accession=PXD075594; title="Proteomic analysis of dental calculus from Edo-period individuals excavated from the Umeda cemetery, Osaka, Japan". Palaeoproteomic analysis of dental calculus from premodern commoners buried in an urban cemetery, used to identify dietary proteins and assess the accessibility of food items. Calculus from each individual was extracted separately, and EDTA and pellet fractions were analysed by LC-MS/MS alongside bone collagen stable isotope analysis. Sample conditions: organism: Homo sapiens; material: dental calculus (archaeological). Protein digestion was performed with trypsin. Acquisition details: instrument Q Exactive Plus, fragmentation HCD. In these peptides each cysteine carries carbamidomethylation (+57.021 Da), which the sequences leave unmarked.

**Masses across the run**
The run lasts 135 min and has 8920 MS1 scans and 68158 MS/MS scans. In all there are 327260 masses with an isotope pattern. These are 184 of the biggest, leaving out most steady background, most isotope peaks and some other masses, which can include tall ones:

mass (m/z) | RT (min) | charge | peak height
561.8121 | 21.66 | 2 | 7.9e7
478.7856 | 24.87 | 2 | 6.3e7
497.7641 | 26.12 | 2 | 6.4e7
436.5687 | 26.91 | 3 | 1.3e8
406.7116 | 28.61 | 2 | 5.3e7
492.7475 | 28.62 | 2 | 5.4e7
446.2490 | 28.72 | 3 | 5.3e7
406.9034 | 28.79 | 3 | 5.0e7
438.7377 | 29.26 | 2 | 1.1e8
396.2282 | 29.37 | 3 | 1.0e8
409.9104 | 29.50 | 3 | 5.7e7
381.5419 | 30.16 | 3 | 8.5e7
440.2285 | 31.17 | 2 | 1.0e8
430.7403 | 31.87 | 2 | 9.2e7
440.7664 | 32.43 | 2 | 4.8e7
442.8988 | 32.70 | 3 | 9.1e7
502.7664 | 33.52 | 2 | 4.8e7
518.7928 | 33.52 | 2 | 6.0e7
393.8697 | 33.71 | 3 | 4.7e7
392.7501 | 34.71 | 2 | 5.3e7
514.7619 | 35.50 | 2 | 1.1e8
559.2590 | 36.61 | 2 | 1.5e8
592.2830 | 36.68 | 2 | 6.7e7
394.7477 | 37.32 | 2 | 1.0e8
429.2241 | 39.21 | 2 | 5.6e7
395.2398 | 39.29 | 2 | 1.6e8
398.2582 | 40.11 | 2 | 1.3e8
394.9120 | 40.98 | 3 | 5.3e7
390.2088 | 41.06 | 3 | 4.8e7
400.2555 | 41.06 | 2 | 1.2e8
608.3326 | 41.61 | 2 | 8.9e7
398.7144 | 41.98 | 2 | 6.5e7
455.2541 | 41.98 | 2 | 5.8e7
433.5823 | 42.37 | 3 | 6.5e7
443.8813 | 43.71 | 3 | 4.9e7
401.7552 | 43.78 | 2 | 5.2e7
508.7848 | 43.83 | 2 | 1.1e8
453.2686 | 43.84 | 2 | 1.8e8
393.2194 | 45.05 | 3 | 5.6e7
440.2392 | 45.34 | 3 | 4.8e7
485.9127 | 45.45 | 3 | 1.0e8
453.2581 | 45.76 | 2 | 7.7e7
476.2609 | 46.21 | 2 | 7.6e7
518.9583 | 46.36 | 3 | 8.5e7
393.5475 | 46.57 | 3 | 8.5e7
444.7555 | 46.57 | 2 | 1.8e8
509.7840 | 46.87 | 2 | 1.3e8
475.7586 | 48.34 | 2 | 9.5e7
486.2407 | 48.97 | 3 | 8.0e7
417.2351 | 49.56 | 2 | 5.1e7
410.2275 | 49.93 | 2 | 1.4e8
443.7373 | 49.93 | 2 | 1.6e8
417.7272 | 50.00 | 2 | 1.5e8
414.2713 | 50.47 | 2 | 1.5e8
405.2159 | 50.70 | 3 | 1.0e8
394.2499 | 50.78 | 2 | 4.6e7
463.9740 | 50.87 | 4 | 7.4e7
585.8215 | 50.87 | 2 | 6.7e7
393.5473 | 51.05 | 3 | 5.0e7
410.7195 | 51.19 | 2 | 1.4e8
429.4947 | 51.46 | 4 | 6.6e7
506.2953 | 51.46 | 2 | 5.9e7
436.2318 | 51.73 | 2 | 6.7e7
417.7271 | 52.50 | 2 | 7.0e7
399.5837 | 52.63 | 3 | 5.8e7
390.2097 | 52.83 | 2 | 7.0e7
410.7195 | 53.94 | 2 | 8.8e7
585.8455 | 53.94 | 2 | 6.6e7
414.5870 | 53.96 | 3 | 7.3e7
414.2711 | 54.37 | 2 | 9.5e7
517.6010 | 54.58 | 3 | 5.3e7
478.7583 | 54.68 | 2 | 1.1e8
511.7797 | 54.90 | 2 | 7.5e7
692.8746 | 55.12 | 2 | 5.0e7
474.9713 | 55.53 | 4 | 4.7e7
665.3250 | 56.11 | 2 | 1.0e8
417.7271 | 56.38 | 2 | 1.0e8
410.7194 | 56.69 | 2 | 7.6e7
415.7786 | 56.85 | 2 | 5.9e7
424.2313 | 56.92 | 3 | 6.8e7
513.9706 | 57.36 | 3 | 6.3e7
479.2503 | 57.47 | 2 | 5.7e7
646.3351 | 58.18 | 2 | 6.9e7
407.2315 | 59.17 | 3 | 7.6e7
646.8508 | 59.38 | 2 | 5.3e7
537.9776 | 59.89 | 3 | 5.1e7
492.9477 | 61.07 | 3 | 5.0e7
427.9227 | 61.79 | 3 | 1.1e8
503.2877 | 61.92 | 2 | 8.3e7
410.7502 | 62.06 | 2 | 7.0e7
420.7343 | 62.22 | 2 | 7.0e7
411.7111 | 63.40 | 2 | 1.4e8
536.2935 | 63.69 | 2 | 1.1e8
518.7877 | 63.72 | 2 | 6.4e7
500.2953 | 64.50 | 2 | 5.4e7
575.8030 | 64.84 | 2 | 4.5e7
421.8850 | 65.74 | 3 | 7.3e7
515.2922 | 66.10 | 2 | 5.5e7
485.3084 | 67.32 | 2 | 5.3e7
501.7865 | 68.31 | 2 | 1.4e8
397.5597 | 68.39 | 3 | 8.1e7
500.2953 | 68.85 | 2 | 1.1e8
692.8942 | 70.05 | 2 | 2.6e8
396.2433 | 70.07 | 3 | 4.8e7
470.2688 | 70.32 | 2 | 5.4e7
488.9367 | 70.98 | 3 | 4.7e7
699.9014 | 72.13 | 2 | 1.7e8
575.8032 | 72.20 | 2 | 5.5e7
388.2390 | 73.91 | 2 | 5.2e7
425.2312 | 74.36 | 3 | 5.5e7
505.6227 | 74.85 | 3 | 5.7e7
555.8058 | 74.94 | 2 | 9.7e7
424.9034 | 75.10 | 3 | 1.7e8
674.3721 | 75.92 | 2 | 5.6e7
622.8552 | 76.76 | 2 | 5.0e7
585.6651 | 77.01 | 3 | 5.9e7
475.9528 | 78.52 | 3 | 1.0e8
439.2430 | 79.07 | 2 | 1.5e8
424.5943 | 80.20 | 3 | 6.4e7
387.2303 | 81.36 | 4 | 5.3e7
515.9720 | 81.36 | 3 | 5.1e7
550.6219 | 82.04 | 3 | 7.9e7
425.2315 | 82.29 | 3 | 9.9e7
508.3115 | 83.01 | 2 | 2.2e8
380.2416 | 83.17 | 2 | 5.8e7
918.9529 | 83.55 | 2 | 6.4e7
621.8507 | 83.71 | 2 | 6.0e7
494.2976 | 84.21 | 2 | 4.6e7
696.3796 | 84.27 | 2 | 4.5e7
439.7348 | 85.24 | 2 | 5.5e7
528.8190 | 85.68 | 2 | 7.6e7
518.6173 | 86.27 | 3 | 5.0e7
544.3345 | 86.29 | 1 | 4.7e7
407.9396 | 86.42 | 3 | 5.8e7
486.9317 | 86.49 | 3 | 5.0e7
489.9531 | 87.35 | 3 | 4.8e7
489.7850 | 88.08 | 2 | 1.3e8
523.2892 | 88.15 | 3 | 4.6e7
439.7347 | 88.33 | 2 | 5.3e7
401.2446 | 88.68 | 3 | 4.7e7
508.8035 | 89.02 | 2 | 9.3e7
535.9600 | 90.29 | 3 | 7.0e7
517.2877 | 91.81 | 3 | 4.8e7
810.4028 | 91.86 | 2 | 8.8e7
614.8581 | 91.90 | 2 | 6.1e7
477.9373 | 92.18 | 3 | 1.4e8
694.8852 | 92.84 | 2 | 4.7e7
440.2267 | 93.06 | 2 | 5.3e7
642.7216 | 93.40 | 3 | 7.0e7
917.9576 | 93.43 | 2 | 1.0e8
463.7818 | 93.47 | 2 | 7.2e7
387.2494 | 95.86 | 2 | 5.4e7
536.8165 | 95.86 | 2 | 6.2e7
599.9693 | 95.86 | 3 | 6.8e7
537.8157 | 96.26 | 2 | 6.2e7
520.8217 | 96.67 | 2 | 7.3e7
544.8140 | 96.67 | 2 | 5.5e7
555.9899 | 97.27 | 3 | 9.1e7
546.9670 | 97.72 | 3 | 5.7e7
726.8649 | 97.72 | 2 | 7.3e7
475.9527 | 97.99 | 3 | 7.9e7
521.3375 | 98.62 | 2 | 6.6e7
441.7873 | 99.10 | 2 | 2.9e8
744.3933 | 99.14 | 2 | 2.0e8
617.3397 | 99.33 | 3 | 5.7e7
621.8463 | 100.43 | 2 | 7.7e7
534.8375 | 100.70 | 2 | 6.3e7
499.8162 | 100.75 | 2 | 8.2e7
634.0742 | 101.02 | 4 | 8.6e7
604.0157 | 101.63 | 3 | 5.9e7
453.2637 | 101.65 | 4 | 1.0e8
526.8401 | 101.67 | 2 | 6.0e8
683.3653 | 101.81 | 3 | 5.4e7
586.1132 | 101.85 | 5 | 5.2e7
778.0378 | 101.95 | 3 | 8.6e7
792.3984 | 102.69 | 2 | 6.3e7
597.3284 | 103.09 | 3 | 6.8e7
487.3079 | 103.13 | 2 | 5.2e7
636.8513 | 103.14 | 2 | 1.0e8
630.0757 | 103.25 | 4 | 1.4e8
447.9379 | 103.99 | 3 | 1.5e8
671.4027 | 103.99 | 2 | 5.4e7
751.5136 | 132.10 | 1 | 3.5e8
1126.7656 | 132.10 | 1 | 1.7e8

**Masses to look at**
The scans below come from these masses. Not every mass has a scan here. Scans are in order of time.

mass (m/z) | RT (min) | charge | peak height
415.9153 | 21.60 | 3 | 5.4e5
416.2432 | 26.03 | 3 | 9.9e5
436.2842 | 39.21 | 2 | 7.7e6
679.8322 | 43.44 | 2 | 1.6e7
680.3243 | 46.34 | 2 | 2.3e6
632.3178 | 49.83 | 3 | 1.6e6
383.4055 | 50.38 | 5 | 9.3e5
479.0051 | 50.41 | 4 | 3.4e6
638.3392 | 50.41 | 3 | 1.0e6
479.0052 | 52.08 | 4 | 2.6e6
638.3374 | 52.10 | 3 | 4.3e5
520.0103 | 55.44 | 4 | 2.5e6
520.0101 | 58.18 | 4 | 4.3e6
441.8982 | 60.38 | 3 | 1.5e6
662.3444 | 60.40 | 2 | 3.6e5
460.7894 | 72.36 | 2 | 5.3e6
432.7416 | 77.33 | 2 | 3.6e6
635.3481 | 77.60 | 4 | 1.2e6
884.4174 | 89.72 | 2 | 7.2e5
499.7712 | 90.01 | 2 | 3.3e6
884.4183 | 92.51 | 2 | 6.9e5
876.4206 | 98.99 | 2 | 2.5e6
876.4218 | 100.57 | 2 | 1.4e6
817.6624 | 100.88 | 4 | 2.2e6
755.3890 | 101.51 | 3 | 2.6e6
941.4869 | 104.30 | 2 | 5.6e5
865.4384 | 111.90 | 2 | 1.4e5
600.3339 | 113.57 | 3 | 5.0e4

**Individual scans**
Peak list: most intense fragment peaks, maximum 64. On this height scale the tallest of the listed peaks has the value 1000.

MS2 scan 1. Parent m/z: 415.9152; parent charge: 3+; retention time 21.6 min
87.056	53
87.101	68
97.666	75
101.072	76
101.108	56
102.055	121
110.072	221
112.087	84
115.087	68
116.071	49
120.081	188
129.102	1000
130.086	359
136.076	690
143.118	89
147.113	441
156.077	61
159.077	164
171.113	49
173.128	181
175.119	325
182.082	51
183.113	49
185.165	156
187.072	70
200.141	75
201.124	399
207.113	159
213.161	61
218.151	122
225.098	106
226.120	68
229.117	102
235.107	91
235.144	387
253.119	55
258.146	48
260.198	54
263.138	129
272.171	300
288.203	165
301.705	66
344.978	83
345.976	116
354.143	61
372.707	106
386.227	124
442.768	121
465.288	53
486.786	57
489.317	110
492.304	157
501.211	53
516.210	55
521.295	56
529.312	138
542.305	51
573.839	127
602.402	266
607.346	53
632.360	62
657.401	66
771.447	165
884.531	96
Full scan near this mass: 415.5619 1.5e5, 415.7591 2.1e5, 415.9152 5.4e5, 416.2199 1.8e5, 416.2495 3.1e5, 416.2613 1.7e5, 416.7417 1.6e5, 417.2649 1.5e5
Fragment ions:
* 175.119 = y1 +R
* 272.171 = y2 +P
* 529.312 = y4 +KE
* 657.401 = y5 +K
* 771.447 = y6 +N
* 386.227 = y6++
* 884.531 = y7 +I
* 442.768 = y7++
* 492.304 = y8++ +V
* 573.839 = y9++ +Y
* 263.138 = b2 +VY
* 235.144 = a2
* 87.056 = imm(N)
* 101.108 = imm(K)
* 102.055 = imm(E)
* 112.087 = imm(R-NH3)
* 136.076 = imm(Y)
Rank 1: VYVINKKEPR (confident)

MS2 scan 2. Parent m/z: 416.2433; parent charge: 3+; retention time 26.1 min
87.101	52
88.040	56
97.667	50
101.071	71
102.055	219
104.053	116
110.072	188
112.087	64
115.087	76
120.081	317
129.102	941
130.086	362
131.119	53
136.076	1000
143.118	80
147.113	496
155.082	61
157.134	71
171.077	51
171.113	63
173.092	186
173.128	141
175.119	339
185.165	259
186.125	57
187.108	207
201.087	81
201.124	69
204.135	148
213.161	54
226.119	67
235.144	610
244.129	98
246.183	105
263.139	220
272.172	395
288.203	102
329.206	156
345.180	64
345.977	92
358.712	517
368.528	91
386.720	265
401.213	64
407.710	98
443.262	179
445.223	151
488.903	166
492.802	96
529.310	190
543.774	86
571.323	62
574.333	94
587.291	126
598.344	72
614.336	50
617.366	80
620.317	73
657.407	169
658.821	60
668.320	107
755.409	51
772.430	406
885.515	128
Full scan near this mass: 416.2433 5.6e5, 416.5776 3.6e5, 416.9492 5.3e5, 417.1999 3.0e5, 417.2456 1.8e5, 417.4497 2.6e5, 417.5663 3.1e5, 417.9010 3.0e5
Against scan 1, this peptide measures about 0.98 Da heavier. The peaks in common include that scan's b2, y1, y2, y4 and y5. Shifted by that mass, divided by the ion's charge: that scan's y6 to 772.430, y6++ to 386.720, y7 to 885.515, y7++ to 443.262, y9++ to 574.333.
Fragment ions:
* 175.119 = y1 +R
* 272.172 = y2 +P
* 401.213 = y3 +E
* 529.310 = y4 +K
* 657.407 = y5 +K
* 329.206 = y5++
* 772.430 = y6 +N[Deamidated]
* 386.720 = y6++
* 885.515 = y7 +I
* 443.262 = y7++
* 574.333 = y9++ +YV
* 263.139 = b2 +VY
* 755.409 = y6-NH3
* 235.144 = a2
* 102.055 = imm(E)
* 112.087 = imm(R-NH3)
* 136.076 = imm(Y)
Rank 1: VYVIN[Deamidated]KKEPR (confident)

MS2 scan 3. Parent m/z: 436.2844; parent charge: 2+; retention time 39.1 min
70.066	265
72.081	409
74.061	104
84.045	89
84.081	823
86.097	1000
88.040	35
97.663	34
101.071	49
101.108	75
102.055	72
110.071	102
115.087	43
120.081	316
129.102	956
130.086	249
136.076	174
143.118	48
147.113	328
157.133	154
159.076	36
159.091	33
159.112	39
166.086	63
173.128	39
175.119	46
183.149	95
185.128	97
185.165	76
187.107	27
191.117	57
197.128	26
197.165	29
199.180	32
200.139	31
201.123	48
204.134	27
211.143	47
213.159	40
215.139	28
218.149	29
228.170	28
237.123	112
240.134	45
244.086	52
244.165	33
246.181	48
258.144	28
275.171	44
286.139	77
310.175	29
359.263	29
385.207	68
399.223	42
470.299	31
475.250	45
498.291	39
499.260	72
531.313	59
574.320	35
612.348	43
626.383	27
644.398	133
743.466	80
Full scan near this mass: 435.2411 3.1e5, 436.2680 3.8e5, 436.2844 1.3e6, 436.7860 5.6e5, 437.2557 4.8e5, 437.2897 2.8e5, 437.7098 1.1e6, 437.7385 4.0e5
Fragment ions:
* 147.113 = y1 +K
* 246.181 = y2 +V
* 359.263 = y3 +L
* 531.313 = y5 +GD
* 644.398 = y6 +I
* 743.466 = y7 +V
* 228.170 = b2 +KV
* 626.383 = b6
* 129.102 = y1-H2O
* 130.086 = y1-NH3
* 211.143 = b2-NH3
* 101.108 = a1
* 286.139 = internal IGD
* 385.207 = internal VIGD
* 399.223 = internal IGDL
* 72.081 = imm(V)
* 84.081 = imm(K-NH3)
* 86.097 = imm(L/I)
* 88.040 = imm(D)
Rank 1: KVIGDLVK (confident)

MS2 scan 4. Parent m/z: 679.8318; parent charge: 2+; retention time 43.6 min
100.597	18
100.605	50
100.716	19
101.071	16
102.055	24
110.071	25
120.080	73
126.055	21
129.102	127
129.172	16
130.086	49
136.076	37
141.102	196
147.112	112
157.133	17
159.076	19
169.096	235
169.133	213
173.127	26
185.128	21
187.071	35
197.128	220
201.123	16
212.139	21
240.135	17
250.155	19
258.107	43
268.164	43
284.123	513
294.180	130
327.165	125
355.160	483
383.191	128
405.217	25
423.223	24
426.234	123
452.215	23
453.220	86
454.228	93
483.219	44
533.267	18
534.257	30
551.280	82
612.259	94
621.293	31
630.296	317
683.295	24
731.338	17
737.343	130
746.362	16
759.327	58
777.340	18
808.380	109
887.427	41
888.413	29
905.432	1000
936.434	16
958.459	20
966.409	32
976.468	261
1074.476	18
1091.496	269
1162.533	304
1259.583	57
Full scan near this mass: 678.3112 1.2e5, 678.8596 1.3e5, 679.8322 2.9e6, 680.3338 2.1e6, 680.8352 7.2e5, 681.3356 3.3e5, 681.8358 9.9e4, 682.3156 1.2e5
Fragment ions:
* 147.112 = y1 +K
* 294.180 = y2 +F
* 423.223 = y3 +E
* 737.343 = y6 +GEQ
* 905.432 = y8 +PA
* 453.220 = y8++
* 976.468 = y9 +A
* 1091.496 = y10 +D
* 1162.533 = y11 +A
* 1259.583 = y12 +P
* 630.296 = y12++
* 197.128 = b2 +VP
* 268.164 = b3 +A
* 383.191 = b4 +D
* 454.228 = b5 +A
* 551.280 = b6 +P
* 808.380 = b9 +AGE
* 936.434 = b10 +Q
* 129.102 = y1-H2O
* 130.086 = y1-NH3
* 534.257 = y4-NH3
* 887.427 = y8-H2O
* 888.413 = y8-NH3
* 958.459 = y9-H2O
* 1074.476 = y10-NH3
* 621.293 = y12-H2O++
* 250.155 = b3-H2O
* 533.267 = b6-H2O
* 169.133 = a2
* 426.234 = a5
* 141.102 = internal PA-CO
* 159.076 = internal AD-CO
* 169.096 = internal PA
* 187.071 = internal AD
* 240.135 = internal APA
* 258.107 = internal EQ
* 284.123 = internal PAD
* 355.160 = internal PADA
* 452.215 = internal PADAP
* 483.219 = internal PAGEQ
* 612.259 = internal PAGEQE
* 101.071 = imm(Q)
* 102.055 = imm(E)
* 120.080 = imm(F)
Rank 1: VPADAPAGEQEFK (confident)

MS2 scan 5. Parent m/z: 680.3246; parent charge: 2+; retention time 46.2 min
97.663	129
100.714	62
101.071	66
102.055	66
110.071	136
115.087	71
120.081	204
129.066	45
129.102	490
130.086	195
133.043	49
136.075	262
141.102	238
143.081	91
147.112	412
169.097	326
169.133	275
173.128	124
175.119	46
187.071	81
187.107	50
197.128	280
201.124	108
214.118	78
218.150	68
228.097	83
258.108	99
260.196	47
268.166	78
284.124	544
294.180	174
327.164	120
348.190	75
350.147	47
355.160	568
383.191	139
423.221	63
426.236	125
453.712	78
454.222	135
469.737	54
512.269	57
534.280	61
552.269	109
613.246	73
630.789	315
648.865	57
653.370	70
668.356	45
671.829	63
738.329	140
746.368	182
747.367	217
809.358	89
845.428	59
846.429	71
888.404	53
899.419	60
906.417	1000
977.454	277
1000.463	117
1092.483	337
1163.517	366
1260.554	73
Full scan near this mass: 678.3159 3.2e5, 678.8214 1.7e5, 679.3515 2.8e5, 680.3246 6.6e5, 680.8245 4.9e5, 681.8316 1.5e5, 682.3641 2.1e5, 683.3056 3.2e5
Compared with scan 4, this peptide measures about 0.99 Da heavier. The peaks in common include that scan's b2, b3, b4, y1, y2 and y3. Moved by the same mass, divided by the ion's charge: scan 4's y6 to 738.329, y8 to 906.417, y8++ to 453.712, y9 to 977.454, y10 to 1092.483.
Fragment ions:
* 147.112 = y1 +K
* 294.180 = y2 +F
* 423.221 = y3 +E
* 552.269 = y4 +Q[Deamidated]
* 738.329 = y6 +GE
* 809.358 = y7 +A
* 906.417 = y8 +P
* 453.712 = y8++
* 977.454 = y9 +A
* 1092.483 = y10 +D
* 1163.517 = y11 +A
* 630.789 = y12++ +P
* 197.128 = b2 +VP
* 268.166 = b3 +A
* 383.191 = b4 +D
* 129.102 = y1-H2O
* 130.086 = y1-NH3
* 888.404 = y8-H2O
* 169.133 = a2
* 101.071 = internal AG-CO
* 129.066 = internal AG
* 141.102 = internal PA-CO
* 169.097 = internal PA
* 187.071 = internal AD
* 258.108 = internal ADA
* 284.124 = internal PAD
* 355.160 = internal PADA
* 613.246 = internal PAGEQ[Deamidated]E
* 102.055 = imm(E)
* 120.081 = imm(F)
Rank 1: VPADAPAGEQ[Deamidated]EFK (confident)

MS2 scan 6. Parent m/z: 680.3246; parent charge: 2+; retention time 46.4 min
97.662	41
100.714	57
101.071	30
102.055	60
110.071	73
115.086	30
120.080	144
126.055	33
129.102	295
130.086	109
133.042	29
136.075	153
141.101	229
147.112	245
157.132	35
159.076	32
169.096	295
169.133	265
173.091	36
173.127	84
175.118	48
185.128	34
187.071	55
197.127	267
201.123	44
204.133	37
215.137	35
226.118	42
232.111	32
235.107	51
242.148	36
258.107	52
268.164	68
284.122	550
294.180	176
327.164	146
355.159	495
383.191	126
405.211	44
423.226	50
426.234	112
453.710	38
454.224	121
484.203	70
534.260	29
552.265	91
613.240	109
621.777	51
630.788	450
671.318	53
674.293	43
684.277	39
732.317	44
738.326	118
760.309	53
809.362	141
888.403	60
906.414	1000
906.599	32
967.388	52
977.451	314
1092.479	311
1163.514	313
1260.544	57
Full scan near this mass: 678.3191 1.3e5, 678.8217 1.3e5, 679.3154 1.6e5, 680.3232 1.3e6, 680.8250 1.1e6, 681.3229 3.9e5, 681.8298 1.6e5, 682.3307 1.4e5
Same precursor as scan 5 and at about the same time. Shared peaks include scan 5's y6, y7, y8, y8++, y9, y10, y11 and y12++.
Fragment ions:
* 147.112 = y1 +K
* 294.180 = y2 +F
* 423.226 = y3 +E
* 552.265 = y4 +Q[Deamidated]
* 738.326 = y6 +GE
* 809.362 = y7 +A
* 906.414 = y8 +P
* 453.710 = y8++
* 977.451 = y9 +A
* 1092.479 = y10 +D
* 1163.514 = y11 +A
* 630.788 = y12++ +P
* 197.127 = b2 +VP
* 268.164 = b3 +A
* 383.191 = b4 +D
* 454.224 = b5 +A
* 129.102 = y1-H2O
* 130.086 = y1-NH3
* 405.211 = y3-H2O
* 888.403 = y8-H2O
* 621.777 = y12-H2O++
* 169.133 = a2
* 426.234 = a5
* 671.318 = precursor-H2O++
* 141.101 = internal PA-CO
* 159.076 = internal AD-CO
* 169.096 = internal PA
* 187.071 = internal AD
* 226.118 = internal PAG
* 258.107 = internal ADA
* 284.122 = internal PAD
* 355.159 = internal PADA
* 484.203 = internal PAGEQ[Deamidated]
* 613.240 = internal PAGEQ[Deamidated]E
* 102.055 = imm(E)
* 120.080 = imm(F)
Rank 1: VPADAPAGEQ[Deamidated]EFK (confident)

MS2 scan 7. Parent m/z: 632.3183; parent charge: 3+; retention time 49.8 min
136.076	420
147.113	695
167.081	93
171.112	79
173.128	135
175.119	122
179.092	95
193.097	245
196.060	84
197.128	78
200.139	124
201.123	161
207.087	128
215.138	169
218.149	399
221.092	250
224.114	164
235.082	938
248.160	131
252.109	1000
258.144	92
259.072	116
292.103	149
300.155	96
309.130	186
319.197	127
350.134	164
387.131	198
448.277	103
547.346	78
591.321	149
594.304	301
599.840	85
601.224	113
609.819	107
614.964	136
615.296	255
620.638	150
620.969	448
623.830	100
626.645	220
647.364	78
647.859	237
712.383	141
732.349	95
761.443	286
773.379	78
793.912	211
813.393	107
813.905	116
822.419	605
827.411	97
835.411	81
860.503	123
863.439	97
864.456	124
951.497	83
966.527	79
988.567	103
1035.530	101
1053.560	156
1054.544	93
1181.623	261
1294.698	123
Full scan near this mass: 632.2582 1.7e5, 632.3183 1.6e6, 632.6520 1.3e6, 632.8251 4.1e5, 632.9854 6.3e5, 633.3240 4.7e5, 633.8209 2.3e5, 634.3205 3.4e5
Fragment ions:
* 147.113 = y1 +K
* 218.149 = y2 +A
* 319.197 = y3 +T
* 647.364 = y7
* 966.527 = y9 +YR
* 1053.560 = y10 +S
* 1181.623 = y12 +GA
* 591.321 = y12++
* 1294.698 = y13 +L
* 647.859 = y13++
* 712.383 = y14++ +E
* 793.912 = y15++ +Y
* 822.419 = y16++ +G
* 594.304 = y17+++ +H
* 252.109 = b2 +NH
* 309.130 = b3 +G
* 200.139 = y2-H2O
* 201.123 = y2-NH3
* 813.905 = y16-NH3++
* 235.082 = b2-NH3
* 292.103 = b3-NH3
* 224.114 = a2
* 626.645 = precursor-NH3+++
* 171.112 = internal LG
* 193.097 = internal GY-CO
* 197.128 = internal LT-H2O
* 215.138 = internal LT
* 221.092 = internal GY
* 300.155 = internal ELG
* 350.134 = internal GYE
* 136.076 = imm(Y)
Rank 1: NHGYELGASYRTGGLTAK (confident)

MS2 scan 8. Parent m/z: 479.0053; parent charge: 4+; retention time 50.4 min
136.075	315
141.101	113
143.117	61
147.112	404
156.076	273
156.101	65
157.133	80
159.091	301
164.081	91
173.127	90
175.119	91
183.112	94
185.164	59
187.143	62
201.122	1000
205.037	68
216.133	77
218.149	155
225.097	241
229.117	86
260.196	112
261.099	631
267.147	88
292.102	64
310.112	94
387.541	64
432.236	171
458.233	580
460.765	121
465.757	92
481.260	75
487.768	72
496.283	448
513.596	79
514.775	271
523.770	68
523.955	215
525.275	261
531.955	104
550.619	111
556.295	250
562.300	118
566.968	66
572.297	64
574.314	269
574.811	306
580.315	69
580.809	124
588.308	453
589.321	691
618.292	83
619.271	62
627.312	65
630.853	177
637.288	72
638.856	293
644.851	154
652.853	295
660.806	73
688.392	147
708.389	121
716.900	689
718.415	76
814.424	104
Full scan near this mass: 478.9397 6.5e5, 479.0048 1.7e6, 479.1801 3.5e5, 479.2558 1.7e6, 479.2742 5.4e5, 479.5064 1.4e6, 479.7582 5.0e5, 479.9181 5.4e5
Fragment ions:
* 147.112 = y1 +K
* 460.765 = y8++
* 496.283 = y9++ +A
* 589.321 = y10++ +W
* 638.856 = y11++ +V
* 688.392 = y12++ +V
* 716.900 = y13++ +G
* 523.955 = y14+++ +H
* 562.300 = y15+++ +N[Deamidated]
* 229.117 = b2 +DL
* 637.288 = b6
* 216.133 = y2-H2O
* 487.768 = y9-NH3++
* 580.315 = y10-H2O++
* 580.809 = y10-NH3++
* 708.389 = y13-NH3++
* 261.099 = b5-NH3++
* 201.122 = a2
* 310.112 = internal N[Deamidated]HG
* 159.091 = imm(W)
Rank 1: DLN[Deamidated]HGVVWASSRTRVSK (probable)

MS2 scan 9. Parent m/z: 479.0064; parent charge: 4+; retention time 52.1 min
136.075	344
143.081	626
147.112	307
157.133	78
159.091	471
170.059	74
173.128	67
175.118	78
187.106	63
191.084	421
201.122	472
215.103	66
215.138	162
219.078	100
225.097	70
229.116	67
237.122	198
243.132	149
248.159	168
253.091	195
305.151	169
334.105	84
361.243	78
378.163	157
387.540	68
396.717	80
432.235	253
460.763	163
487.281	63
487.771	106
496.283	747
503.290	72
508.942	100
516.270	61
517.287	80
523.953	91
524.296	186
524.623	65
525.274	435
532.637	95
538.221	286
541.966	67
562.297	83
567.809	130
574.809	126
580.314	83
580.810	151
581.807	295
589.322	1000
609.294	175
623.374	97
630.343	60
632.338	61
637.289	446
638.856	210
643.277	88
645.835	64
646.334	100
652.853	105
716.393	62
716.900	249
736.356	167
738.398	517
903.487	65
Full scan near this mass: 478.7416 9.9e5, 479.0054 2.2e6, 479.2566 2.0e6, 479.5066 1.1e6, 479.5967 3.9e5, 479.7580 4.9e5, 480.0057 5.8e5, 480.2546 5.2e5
Same precursor as scan 8, but 2 min later. Recurring here: scan 8's y1, y8++, y9++, y10++, y11++, y13++, y14+++ and y15+++.
Fragment ions:
* 147.112 = y1 +K
* 460.763 = y8++
* 496.283 = y9++ +A
* 589.322 = y10++ +W
* 638.856 = y11++ +V
* 716.900 = y13++ +GV
* 523.953 = y14+++ +H
* 562.297 = y15+++ +N[Deamidated]
* 229.116 = b2 +DL
* 538.221 = b5 +N[Deamidated]HG
* 637.289 = b6 +V
* 736.356 = b7 +V
* 903.487 = y8-NH3
* 487.281 = y9-H2O++
* 487.771 = y9-NH3++
* 580.314 = y10-H2O++
* 580.810 = y10-NH3++
* 630.343 = y11-NH3++
* 201.122 = a2
* 609.294 = a6
* 187.106 = internal VS
* 225.097 = internal N[Deamidated]H-CO
* 253.091 = internal N[Deamidated]H
* 159.091 = imm(W)
Rank 1: DLN[Deamidated]HGVVWASSRTRVSK (probable)

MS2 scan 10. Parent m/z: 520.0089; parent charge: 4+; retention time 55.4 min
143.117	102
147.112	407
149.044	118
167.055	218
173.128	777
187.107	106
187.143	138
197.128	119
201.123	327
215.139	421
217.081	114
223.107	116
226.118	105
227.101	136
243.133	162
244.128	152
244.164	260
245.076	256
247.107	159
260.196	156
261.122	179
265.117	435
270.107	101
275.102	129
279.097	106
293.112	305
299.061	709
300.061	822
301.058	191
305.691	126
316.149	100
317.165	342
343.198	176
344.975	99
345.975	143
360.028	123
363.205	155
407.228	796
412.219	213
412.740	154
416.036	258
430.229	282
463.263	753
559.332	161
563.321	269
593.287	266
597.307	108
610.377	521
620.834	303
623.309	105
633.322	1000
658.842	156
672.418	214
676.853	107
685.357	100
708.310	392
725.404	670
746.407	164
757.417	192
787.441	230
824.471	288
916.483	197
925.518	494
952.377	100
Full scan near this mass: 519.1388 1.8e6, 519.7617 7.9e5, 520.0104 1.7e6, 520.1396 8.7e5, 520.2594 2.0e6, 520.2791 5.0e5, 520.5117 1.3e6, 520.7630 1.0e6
Fragment ions:
* 147.112 = y1 +K
* 260.196 = y2 +I
* 610.377 = y5 +GHR
* 305.691 = y5++
* 725.404 = y6 +D
* 363.205 = y6++
* 824.471 = y7 +V
* 412.740 = y7++
* 925.518 = y8 +T
* 463.263 = y8++
* 563.321 = y10++ +SI
* 620.834 = y11++ +D
* 685.357 = y12++ +E
* 244.128 = b2 +KD
* 343.198 = b3 +V
* 430.229 = b4 +S
* 593.287 = b5 +Y
* 708.310 = b6 +D
* 952.377 = b8 +ED
* 226.118 = b2-H2O
* 227.101 = b2-NH3
* 412.219 = b4-H2O
* 316.149 = internal DSI
Rank 1: KDVSYDEDSITVDGHRIK (confident)

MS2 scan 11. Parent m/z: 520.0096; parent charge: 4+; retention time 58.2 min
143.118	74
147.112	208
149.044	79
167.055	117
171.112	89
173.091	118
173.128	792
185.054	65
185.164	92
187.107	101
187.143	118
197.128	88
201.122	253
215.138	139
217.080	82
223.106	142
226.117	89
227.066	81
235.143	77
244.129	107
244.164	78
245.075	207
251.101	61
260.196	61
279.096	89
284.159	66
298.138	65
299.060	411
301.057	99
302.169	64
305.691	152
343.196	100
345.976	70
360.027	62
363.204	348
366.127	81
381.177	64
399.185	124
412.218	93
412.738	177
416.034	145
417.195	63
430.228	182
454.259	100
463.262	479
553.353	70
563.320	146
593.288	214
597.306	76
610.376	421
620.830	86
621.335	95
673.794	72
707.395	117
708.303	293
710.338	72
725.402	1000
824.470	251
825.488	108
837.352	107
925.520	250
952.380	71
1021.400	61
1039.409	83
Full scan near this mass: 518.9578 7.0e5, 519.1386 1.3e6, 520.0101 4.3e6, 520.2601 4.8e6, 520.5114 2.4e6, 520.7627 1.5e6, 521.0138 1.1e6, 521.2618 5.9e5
The same precursor as scan 10, but 3 min later. Recurring here: that scan's y6, y6++, y7, y7++, y8, y8++, y10++ and y11++.
Fragment ions:
* 147.112 = y1 +K
* 260.196 = y2 +I
* 553.353 = y4 +HR
* 610.376 = y5 +G
* 305.691 = y5++
* 725.402 = y6 +D
* 363.204 = y6++
* 824.470 = y7 +V
* 412.738 = y7++
* 925.520 = y8 +T
* 463.262 = y8++
* 563.320 = y10++ +SI
* 620.830 = y11++ +D
* 244.129 = b2 +KD
* 343.196 = b3 +V
* 430.228 = b4 +S
* 593.288 = b5 +Y
* 837.352 = b7 +DE
* 952.380 = b8 +D
* 1039.409 = b9 +S
* 707.395 = y6-H2O
* 454.259 = y8-H2O++
* 226.117 = b2-H2O
* 412.218 = b4-H2O
* 1021.400 = b9-H2O
* 173.128 = internal SI-CO
* 187.107 = internal VS
* 187.143 = internal IT-CO
* 197.128 = internal IT-H2O
* 201.122 = internal SI
* 215.138 = internal IT
* 217.080 = internal DE-CO
* 223.106 = internal SY-CO
* 227.066 = internal DE-H2O
* 245.075 = internal DE
* 251.101 = internal SY
* 279.096 = internal YD
* 284.159 = internal SIT-H2O
* 302.169 = internal SIT
* 366.127 = internal SYD
* 417.195 = internal DSIT
* 621.335 = y11++ iso1
Rank 1: KDVSYDEDSITVDGHRIK (confident)

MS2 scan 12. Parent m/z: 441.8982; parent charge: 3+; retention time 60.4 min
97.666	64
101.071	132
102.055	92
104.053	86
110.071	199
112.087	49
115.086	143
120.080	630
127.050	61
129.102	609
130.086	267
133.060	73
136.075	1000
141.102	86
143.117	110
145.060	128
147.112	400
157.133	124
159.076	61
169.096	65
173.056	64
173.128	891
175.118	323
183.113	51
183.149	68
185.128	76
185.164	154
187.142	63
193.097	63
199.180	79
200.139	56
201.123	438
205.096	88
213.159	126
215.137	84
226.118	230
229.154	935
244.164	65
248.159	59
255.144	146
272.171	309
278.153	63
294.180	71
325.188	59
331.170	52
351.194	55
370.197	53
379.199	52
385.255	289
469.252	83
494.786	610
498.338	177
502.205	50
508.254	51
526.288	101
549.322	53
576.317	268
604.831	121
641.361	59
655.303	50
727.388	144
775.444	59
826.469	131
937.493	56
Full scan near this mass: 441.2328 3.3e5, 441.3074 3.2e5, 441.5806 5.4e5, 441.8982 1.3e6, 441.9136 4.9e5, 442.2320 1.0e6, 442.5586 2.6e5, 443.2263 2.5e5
Fragment ions:
* 175.118 = y1 +R
* 272.171 = y2 +P
* 385.255 = y3 +L
* 498.338 = y4 +L
* 775.444 = y6 +NY
* 494.786 = y8++ +GR
* 576.317 = y9++ +Y
* 604.831 = y10++ +G
* 173.056 = b2 +N[Deamidated]G
* 255.144 = y2-NH3
* 145.060 = a2
* 112.087 = imm(R-NH3)
* 136.075 = imm(Y)
Rank 1: N[Deamidated]GYGRNYLLPR (confident)

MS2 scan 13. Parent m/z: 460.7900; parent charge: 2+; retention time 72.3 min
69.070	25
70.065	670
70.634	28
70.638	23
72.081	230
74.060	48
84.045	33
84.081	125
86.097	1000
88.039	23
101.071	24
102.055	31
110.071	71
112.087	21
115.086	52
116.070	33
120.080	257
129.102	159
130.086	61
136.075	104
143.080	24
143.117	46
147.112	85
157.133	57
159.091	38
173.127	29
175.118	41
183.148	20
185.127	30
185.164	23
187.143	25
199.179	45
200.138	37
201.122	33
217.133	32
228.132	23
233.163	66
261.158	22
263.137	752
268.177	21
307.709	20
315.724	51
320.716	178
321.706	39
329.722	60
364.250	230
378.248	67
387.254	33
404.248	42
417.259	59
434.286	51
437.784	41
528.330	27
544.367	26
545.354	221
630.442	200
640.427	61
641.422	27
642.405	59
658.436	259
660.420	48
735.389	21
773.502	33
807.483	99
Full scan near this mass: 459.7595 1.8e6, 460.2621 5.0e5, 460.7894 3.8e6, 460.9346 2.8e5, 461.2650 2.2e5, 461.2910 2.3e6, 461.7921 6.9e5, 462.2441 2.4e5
Fragment ions:
* 263.137 = y2 +PF
* 660.420 = y5 +RKL
* 807.483 = y6 +F
* 404.248 = y6++
* 261.158 = b2 +IF
* 417.259 = b3 +R
* 545.354 = b4 +K
* 658.436 = b5 +L
* 329.722 = b5++
* 378.248 = b6++ +P
* 528.330 = b4-NH3
* 640.427 = b5-H2O
* 320.716 = b5-H2O++
* 233.163 = a2
* 630.442 = a5
* 70.065 = imm(P)
* 84.081 = imm(K-NH3)
* 86.097 = imm(L/I)
* 112.087 = imm(R-NH3)
* 120.080 = imm(F)
Rank 1: IFRKLPF (likely)

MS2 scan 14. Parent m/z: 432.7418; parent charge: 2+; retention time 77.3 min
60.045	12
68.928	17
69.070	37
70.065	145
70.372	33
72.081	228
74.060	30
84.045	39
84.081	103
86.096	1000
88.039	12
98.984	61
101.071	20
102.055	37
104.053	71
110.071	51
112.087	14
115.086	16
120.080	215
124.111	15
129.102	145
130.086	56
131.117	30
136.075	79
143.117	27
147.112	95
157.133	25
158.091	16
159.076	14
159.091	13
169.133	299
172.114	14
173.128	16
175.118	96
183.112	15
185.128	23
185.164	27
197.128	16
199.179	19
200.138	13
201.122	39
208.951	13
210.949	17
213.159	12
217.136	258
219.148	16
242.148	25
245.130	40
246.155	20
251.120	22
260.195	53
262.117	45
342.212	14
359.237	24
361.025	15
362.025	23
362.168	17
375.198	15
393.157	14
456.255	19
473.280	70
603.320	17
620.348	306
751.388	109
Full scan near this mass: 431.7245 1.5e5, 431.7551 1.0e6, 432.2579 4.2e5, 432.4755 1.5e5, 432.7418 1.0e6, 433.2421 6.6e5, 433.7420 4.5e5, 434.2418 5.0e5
Fragment ions:
* 175.118 = y1 +R
* 246.155 = y2 +A
* 359.237 = y3 +L
* 473.280 = y4 +N
* 620.348 = y5 +F
* 751.388 = y6 +M
* 245.130 = b2 +IM
* 158.091 = y1-NH3
* 342.212 = y3-NH3
* 456.255 = y4-NH3
* 603.320 = y5-NH3
* 217.136 = a2
* 157.133 = internal LA-CO
* 185.128 = internal LA
* 262.117 = internal FN
* 375.198 = internal FNL
* 393.157 = internal MFN
* 86.096 = imm(L/I)
* 104.053 = imm(M)
* 112.087 = imm(R-NH3)
* 120.080 = imm(F)
Rank 1: IMFNLAR (probable)

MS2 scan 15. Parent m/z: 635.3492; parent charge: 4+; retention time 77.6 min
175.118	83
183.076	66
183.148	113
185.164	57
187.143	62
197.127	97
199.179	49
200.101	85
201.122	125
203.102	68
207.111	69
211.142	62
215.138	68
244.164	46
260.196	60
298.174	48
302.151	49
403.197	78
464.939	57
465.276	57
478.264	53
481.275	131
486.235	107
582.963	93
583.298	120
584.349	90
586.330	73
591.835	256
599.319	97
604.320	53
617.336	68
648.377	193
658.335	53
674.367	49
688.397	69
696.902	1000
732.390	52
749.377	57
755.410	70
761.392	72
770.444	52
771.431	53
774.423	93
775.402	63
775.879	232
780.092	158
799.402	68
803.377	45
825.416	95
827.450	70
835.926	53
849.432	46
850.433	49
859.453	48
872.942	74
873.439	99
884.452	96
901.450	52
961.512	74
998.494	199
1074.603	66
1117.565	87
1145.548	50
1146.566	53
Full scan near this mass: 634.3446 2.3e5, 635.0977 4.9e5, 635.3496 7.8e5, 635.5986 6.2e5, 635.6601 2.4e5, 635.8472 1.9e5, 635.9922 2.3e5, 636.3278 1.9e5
Fragment ions:
* 175.118 = y1 +R
* 584.349 = y5
* 591.835 = y11++
* 648.377 = y12++ +I
* 696.902 = y13++ +P
* 464.939 = y13+++
* 770.444 = y14++ +F
* 827.450 = y15++ +N
* 780.092 = y21+++
* 617.336 = y22++++ +Q
* 200.101 = b2 +AQ
* 755.410 = b7
* 884.452 = b8 +E
* 998.494 = b9 +N
* 688.397 = y13-NH3++
* 183.076 = b2-NH3
* 183.148 = internal PI-CO
* 201.122 = internal IS
* 211.142 = internal PI
* 298.174 = internal PIS
* 465.276 = y13+++ iso1
Rank 1: AQTQRAVENFPISGRGLQPAQIR as its M+1 isotope (probable)

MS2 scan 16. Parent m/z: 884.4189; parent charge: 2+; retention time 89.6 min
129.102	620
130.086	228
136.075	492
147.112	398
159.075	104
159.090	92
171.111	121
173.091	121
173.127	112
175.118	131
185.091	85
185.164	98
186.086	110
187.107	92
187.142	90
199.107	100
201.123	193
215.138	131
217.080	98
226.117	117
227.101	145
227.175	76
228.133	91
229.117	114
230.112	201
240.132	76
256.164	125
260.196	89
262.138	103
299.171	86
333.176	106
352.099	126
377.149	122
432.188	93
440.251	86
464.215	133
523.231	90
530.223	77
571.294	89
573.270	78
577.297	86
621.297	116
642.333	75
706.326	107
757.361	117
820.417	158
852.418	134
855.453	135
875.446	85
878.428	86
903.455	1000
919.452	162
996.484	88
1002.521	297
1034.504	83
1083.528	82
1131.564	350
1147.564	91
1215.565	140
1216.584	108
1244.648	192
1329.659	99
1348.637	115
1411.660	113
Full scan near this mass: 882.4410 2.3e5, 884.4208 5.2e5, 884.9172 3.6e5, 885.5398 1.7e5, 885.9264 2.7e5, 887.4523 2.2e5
Fragment ions:
* 147.112 = y1 +K
* 262.138 = y2 +D
* 333.176 = y3 +A
* 464.215 = y4 +M
* 577.297 = y5 +L
* 903.455 = y9
* 1002.521 = y10 +V
* 1131.564 = y11 +E
* 1244.648 = y12 +I
* 173.091 = b2 +TA
* 230.112 = b3 +G
* 377.149 = b4 +M[Oxidation]
* 129.102 = y1-H2O
* 130.086 = y1-NH3
* 573.270 = b6-CH4SO
* 852.418 = precursor-CH4SO++
* 256.164 = internal AAL
* 352.099 = internal GM[Oxidation]M[Oxidation]
* 440.251 = internal PSAAL
Rank 1: TAGM[Oxidation]M[Oxidation]IEVPSAALMADK (confident)

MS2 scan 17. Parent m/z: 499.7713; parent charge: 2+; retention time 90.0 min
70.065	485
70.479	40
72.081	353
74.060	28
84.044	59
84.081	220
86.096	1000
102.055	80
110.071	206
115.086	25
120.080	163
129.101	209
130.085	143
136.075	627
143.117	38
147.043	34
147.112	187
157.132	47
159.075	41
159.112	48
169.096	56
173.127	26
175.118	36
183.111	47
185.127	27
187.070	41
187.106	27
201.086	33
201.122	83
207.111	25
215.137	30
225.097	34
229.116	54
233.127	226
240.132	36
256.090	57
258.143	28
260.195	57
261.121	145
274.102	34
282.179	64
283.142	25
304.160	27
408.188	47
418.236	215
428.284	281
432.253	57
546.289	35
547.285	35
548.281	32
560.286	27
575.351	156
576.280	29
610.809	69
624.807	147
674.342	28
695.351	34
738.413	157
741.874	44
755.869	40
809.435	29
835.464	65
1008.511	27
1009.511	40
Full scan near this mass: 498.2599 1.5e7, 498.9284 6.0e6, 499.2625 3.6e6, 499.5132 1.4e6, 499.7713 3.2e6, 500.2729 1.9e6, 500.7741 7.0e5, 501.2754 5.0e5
Fragment ions:
* 147.112 = y1 +K
* 260.195 = y2 +L
* 428.284 = y4 +PA
* 575.351 = y5 +F
* 738.413 = y6 +Y
* 835.464 = y7 +P
* 418.236 = y7++
* 261.121 = b2 +YP
* 129.101 = y1-H2O
* 130.085 = y1-NH3
* 233.127 = a2
* 157.132 = internal AL-CO
* 169.096 = internal PA
* 185.127 = internal AL
* 282.179 = internal PAL
* 408.188 = internal PYF
* 576.280 = internal PYFPA
* 70.065 = imm(P)
* 84.081 = imm(K-NH3)
* 86.096 = imm(L/I)
* 120.080 = imm(F)
* 136.075 = imm(Y)
Rank 1: YPYFPALK (confident)

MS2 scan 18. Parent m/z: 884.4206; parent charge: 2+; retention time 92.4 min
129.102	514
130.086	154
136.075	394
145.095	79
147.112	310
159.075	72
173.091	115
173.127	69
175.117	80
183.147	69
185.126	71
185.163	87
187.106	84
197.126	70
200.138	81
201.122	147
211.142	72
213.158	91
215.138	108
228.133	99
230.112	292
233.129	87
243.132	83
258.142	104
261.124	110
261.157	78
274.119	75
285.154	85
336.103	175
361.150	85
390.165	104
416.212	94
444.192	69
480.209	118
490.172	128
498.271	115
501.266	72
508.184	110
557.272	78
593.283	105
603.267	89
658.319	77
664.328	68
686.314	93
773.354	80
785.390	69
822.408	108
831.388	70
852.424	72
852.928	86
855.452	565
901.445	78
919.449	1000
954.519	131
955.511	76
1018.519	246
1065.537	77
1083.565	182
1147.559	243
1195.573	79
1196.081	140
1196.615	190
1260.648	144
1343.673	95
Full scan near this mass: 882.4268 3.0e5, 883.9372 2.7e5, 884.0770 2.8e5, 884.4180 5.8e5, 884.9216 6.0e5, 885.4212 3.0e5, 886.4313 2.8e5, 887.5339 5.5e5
The same precursor as scan 16, but 3 min later. A modification may sit on another residue here, which would move the fragments between the two sites. Recurring here: that scan's b2, b3 and y1.
Fragment ions:
* 147.112 = y1 +K
* 480.209 = y4 +M[Oxidation]AD
* 664.328 = y6 +AL
* 919.449 = y9 +PSA
* 1018.519 = y10 +V
* 1147.559 = y11 +E
* 1260.648 = y12 +I
* 173.091 = b2 +TA
* 230.112 = b3 +G
* 361.150 = b4 +M
* 508.184 = b5 +M[Oxidation]
* 129.102 = y1-H2O
* 130.086 = y1-NH3
* 416.212 = y4-CH4SO
* 855.452 = y9-CH4SO
* 901.445 = y9-H2O
* 954.519 = y10-CH4SO
* 1083.565 = y11-CH4SO
* 1343.673 = y13-CH4SO
* 490.172 = b5-H2O
* 557.272 = b6-CH4SO
* 686.314 = b7-CH4SO
* 145.095 = a2
* 336.103 = internal GMM[Oxidation]
* 390.165 = internal M[Oxidation]IE
Rank 1: TAGMM[Oxidation]IEVPSAALM[Oxidation]ADK (probable)

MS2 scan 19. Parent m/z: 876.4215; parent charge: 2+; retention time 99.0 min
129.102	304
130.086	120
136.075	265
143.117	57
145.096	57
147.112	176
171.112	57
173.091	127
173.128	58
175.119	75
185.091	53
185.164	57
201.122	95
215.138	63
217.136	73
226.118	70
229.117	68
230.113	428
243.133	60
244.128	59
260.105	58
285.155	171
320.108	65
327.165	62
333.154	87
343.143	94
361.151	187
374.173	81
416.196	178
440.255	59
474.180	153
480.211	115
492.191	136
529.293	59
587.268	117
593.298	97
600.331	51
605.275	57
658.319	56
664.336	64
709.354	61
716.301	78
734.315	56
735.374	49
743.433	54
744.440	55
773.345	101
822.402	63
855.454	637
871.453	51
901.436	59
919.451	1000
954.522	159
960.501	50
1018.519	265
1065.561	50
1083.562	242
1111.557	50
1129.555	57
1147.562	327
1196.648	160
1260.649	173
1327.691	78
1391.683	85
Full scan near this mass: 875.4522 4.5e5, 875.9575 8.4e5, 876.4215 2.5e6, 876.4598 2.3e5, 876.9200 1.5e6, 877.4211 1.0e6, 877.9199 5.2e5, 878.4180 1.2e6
Relative to scan 16, the neutral mass is about 15.99 Da lighter. The peaks in common include that scan's b2, b3 and y1. Moved by the same mass: that scan's b4 to 361.151.
Fragment ions:
* 147.112 = y1 +K
* 480.211 = y4 +M[Oxidation]AD
* 593.298 = y5 +L
* 664.336 = y6 +A
* 735.374 = y7 +A
* 822.402 = y8 +S
* 919.451 = y9 +P
* 1018.519 = y10 +V
* 1147.562 = y11 +E
* 1260.649 = y12 +I
* 1391.683 = y13 +M
* 173.091 = b2 +TA
* 230.113 = b3 +G
* 361.151 = b4 +M
* 492.191 = b5 +M
* 605.275 = b6 +I
* 734.315 = b7 +E
* 129.102 = y1-H2O
* 130.086 = y1-NH3
* 244.128 = y2-H2O
* 529.293 = y5-CH4SO
* 600.331 = y6-CH4SO
* 855.454 = y9-CH4SO
* 901.436 = y9-H2O
* 954.522 = y10-CH4SO
* 1083.562 = y11-CH4SO
* 1129.555 = y11-H2O
* 1196.648 = y12-CH4SO
* 1327.691 = y13-CH4SO
* 343.143 = b4-H2O
* 474.180 = b5-H2O
* 587.268 = b6-H2O
* 716.301 = b7-H2O
* 145.096 = a2
* 185.091 = internal PS
* 201.122 = internal EV-CO
* 215.138 = internal IE-CO
* 229.117 = internal EV
* 243.133 = internal IE
* 260.105 = internal AGM
* 320.108 = internal GMM
* 327.165 = internal PSAA
* 374.173 = internal MIE
Rank 1: TAGMMIEVPSAALM[Oxidation]ADK (confident)

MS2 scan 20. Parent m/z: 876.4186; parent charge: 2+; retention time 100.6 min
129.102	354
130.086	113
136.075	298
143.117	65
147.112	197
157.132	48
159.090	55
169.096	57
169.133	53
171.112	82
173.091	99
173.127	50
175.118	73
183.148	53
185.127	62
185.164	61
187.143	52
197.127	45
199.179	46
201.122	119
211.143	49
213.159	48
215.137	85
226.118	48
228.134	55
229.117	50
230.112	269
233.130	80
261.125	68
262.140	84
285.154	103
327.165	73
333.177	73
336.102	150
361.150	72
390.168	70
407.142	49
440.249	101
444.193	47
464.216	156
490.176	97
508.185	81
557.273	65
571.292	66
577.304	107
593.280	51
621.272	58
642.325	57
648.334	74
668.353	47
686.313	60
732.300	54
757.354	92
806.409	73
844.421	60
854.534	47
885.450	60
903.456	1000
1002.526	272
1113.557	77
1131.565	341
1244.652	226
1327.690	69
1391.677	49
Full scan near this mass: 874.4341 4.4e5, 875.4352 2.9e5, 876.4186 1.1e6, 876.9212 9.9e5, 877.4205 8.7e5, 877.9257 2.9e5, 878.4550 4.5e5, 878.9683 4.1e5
The same precursor as scan 19, but 2 min later. A modification may sit on another residue here, which would move the fragments between the two sites. Shared peaks include scan 19's b2, b3, b4, y1 and y13.
Fragment ions:
* 147.112 = y1 +K
* 262.140 = y2 +D
* 333.177 = y3 +A
* 464.216 = y4 +M
* 577.304 = y5 +L
* 648.334 = y6 +A
* 806.409 = y8 +SA
* 903.456 = y9 +P
* 1002.526 = y10 +V
* 1131.565 = y11 +E
* 1244.652 = y12 +I
* 1391.677 = y13 +M[Oxidation]
* 173.091 = b2 +TA
* 230.112 = b3 +G
* 361.150 = b4 +M
* 508.185 = b5 +M[Oxidation]
* 621.272 = b6 +I
* 129.102 = y1-H2O
* 130.086 = y1-NH3
* 885.450 = y9-H2O
* 1113.557 = y11-H2O
* 557.273 = y11-H2O++
* 1327.690 = y13-CH4SO
* 490.176 = b5-H2O
* 686.313 = b7-CH4SO
* 732.300 = b7-H2O
* 593.280 = a6
* 844.421 = precursor-CH4SO++
* 157.132 = internal AL-CO
* 169.133 = internal VP-CO
* 185.127 = internal AL
* 197.127 = internal VP
* 201.122 = internal EV-CO
* 229.117 = internal EV
* 233.130 = internal M[Oxidation]I-CO
* 261.125 = internal M[Oxidation]I
* 327.165 = internal PSAA
* 336.102 = internal GMM[Oxidation]
* 390.168 = internal M[Oxidation]IE
* 407.142 = internal AGMM[Oxidation]
* 440.249 = internal PSAAL
* 571.292 = internal PSAALM
Rank 1: TAGMM[Oxidation]IEVPSAALMADK (confident)

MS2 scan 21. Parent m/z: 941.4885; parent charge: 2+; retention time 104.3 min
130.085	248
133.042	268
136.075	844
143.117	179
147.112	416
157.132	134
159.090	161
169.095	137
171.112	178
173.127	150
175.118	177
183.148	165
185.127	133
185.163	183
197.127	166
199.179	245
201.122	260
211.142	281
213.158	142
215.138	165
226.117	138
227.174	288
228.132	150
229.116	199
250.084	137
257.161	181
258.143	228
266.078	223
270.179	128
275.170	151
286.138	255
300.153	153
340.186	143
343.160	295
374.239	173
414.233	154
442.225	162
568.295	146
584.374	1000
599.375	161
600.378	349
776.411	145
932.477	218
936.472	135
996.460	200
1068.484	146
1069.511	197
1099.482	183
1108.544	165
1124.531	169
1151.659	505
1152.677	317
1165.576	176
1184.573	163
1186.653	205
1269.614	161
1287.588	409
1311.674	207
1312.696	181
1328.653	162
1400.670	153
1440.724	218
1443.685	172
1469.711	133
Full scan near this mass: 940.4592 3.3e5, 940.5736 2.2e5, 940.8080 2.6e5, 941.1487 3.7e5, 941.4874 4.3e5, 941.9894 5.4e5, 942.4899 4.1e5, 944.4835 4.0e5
Fragment ions:
* 147.112 = y1 +K
* 275.170 = y2 +Q
* 374.239 = y3 +V
* 584.374 = y5 +PL
* 1151.659 = y10
* 1311.674 = y11 +C
* 1440.724 = y12 +E
* 286.138 = b3 +GDL
* 343.160 = b4 +G
* 442.225 = b5 +V
* 130.085 = y1-NH3
* 257.161 = y2-H2O
* 258.143 = a3
* 414.233 = a5
* 932.477 = precursor-H2O++
* 270.179 = internal LGV
* 340.186 = internal PLE
* 568.295 = internal PLEQ[Deamidated]V
* 133.042 = imm(C(cam))
Rank 1: GDLGVECPLEQ[Deamidated]VPLVQK (probable)

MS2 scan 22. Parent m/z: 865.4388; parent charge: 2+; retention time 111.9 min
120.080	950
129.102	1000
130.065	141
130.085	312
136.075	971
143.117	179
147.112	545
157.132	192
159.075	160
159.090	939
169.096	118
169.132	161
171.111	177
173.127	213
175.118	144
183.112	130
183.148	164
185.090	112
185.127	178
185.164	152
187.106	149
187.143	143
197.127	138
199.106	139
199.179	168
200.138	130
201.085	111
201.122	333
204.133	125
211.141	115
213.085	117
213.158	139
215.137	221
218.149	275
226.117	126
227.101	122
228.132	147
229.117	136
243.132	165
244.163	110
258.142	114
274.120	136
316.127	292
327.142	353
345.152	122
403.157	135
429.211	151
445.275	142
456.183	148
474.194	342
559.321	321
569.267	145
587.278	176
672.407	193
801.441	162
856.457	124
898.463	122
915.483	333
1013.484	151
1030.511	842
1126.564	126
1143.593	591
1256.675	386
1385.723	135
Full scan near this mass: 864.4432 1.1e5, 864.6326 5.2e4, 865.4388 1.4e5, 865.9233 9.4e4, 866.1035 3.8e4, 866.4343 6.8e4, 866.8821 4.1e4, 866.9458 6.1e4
Fragment ions:
* 147.112 = y1 +K
* 218.149 = y2 +A
* 445.275 = y4 +NL
* 559.321 = y5 +N
* 801.441 = y7 +EI
* 915.483 = y8 +N
* 1030.511 = y9 +D
* 1143.593 = y10 +I
* 1256.675 = y11 +L
* 1385.723 = y12 +E
* 159.075 = b2 +AS
* 345.152 = b3 +W
* 474.194 = b4 +E
* 587.278 = b5 +L
* 129.102 = y1-H2O
* 130.085 = y1-NH3
* 200.138 = y2-H2O
* 201.122 = y2-NH3
* 898.463 = y8-NH3
* 1013.484 = y9-NH3
* 1126.564 = y10-NH3
* 327.142 = b3-H2O
* 456.183 = b4-H2O
* 569.267 = b5-H2O
* 157.132 = internal LA-CO
* 185.127 = internal LA
* 215.137 = internal EL-CO
* 228.132 = internal IN
* 229.117 = internal ID
* 243.132 = internal EL
* 316.127 = internal WE
* 403.157 = internal SWE
* 429.211 = internal WEL
* 159.090 = imm(W)
Rank 1: ASWELIDNEINNLAK (confident)

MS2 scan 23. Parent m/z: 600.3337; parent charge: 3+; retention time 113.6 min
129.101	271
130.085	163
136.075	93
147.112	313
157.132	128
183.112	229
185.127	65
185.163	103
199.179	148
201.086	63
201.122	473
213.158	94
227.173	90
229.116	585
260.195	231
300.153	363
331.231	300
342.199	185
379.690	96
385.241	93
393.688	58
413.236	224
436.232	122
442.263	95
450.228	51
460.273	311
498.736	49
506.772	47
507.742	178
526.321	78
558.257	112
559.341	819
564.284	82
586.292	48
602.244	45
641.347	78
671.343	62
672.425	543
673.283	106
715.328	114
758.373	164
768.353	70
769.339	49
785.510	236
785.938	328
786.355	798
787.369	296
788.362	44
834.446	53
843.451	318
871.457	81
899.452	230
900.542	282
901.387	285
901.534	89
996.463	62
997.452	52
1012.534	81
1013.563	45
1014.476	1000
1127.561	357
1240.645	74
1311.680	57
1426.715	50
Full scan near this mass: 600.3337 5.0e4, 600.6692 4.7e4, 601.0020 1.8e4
Fragment ions:
* 147.112 = y1 +K
* 260.195 = y2 +I
* 331.231 = y3 +A
* 460.273 = y4 +E
* 559.341 = y5 +V
* 672.425 = y6 +I
* 785.510 = y7 +L
* 785.938 = y14++
* 843.451 = y15++ +D
* 229.116 = b2 +LD
* 586.292 = b5 +SNR
* 715.328 = b6 +E
* 393.688 = b7++ +A
* 899.452 = b8 +L
* 450.228 = b8++
* 1014.476 = b9 +D
* 507.742 = b9++
* 1127.561 = b10 +L
* 564.284 = b10++
* 1240.645 = b11 +I
* 129.101 = y1-H2O
* 130.085 = y1-NH3
* 442.263 = y4-H2O
* 834.446 = y15-H2O++
* 768.353 = b7-H2O
* 769.339 = b7-NH3
* 996.463 = b9-H2O
* 997.452 = b9-NH3
* 498.736 = b9-H2O++
* 201.122 = a2
* 871.457 = a8
* 157.132 = internal AL-CO
* 185.127 = internal AL
* 185.163 = internal IV-CO
* 199.179 = internal LI-CO
* 201.086 = internal EA
* 213.158 = internal IV
* 227.173 = internal LI
* 300.153 = internal ALD
* 342.199 = internal LDL
* 413.236 = internal ALDL
Rank 1: LDSNREALDLIVEAIK (confident)

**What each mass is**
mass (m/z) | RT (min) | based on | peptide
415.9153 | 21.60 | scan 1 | VYVINKKEPR
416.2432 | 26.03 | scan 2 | VYVIN[Deamidated]KKEPR
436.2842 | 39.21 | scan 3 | KVIGDLVK
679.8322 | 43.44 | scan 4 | VPADAPAGEQEFK
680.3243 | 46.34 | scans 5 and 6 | VPADAPAGEQ[Deamidated]EFK
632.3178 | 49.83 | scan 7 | NHGYELGASYRTGGLTAK
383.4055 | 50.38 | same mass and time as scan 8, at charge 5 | DLN[Deamidated]HGVVWASSRTRVSK
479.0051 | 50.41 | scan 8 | DLN[Deamidated]HGVVWASSRTRVSK
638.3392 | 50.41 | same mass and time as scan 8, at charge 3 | DLN[Deamidated]HGVVWASSRTRVSK
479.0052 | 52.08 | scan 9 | DLN[Deamidated]HGVVWASSRTRVSK
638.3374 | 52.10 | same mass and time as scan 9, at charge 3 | DLN[Deamidated]HGVVWASSRTRVSK
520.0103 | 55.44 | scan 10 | KDVSYDEDSITVDGHRIK
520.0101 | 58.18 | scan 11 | KDVSYDEDSITVDGHRIK
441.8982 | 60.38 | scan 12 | N[Deamidated]GYGRNYLLPR
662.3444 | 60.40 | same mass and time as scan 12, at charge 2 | N[Deamidated]GYGRNYLLPR
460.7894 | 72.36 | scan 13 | IFRKLPF (uncertain)
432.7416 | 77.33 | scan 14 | IMFNLAR
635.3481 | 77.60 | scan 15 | AQTQRAVENFPISGRGLQPAQIR as its M+1 isotope
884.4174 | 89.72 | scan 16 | TAGM[Oxidation]M[Oxidation]IEVPSAALMADK
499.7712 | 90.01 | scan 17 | YPYFPALK
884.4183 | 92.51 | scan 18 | TAGMM[Oxidation]IEVPSAALM[Oxidation]ADK
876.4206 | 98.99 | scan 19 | TAGMMIEVPSAALM[Oxidation]ADK
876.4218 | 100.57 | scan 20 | TAGMM[Oxidation]IEVPSAALMADK
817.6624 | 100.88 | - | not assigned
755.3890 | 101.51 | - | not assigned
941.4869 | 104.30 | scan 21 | GDLGVECPLEQ[Deamidated]VPLVQK
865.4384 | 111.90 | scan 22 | ASWELIDNEINNLAK
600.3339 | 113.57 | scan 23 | LDSNREALDLIVEAIK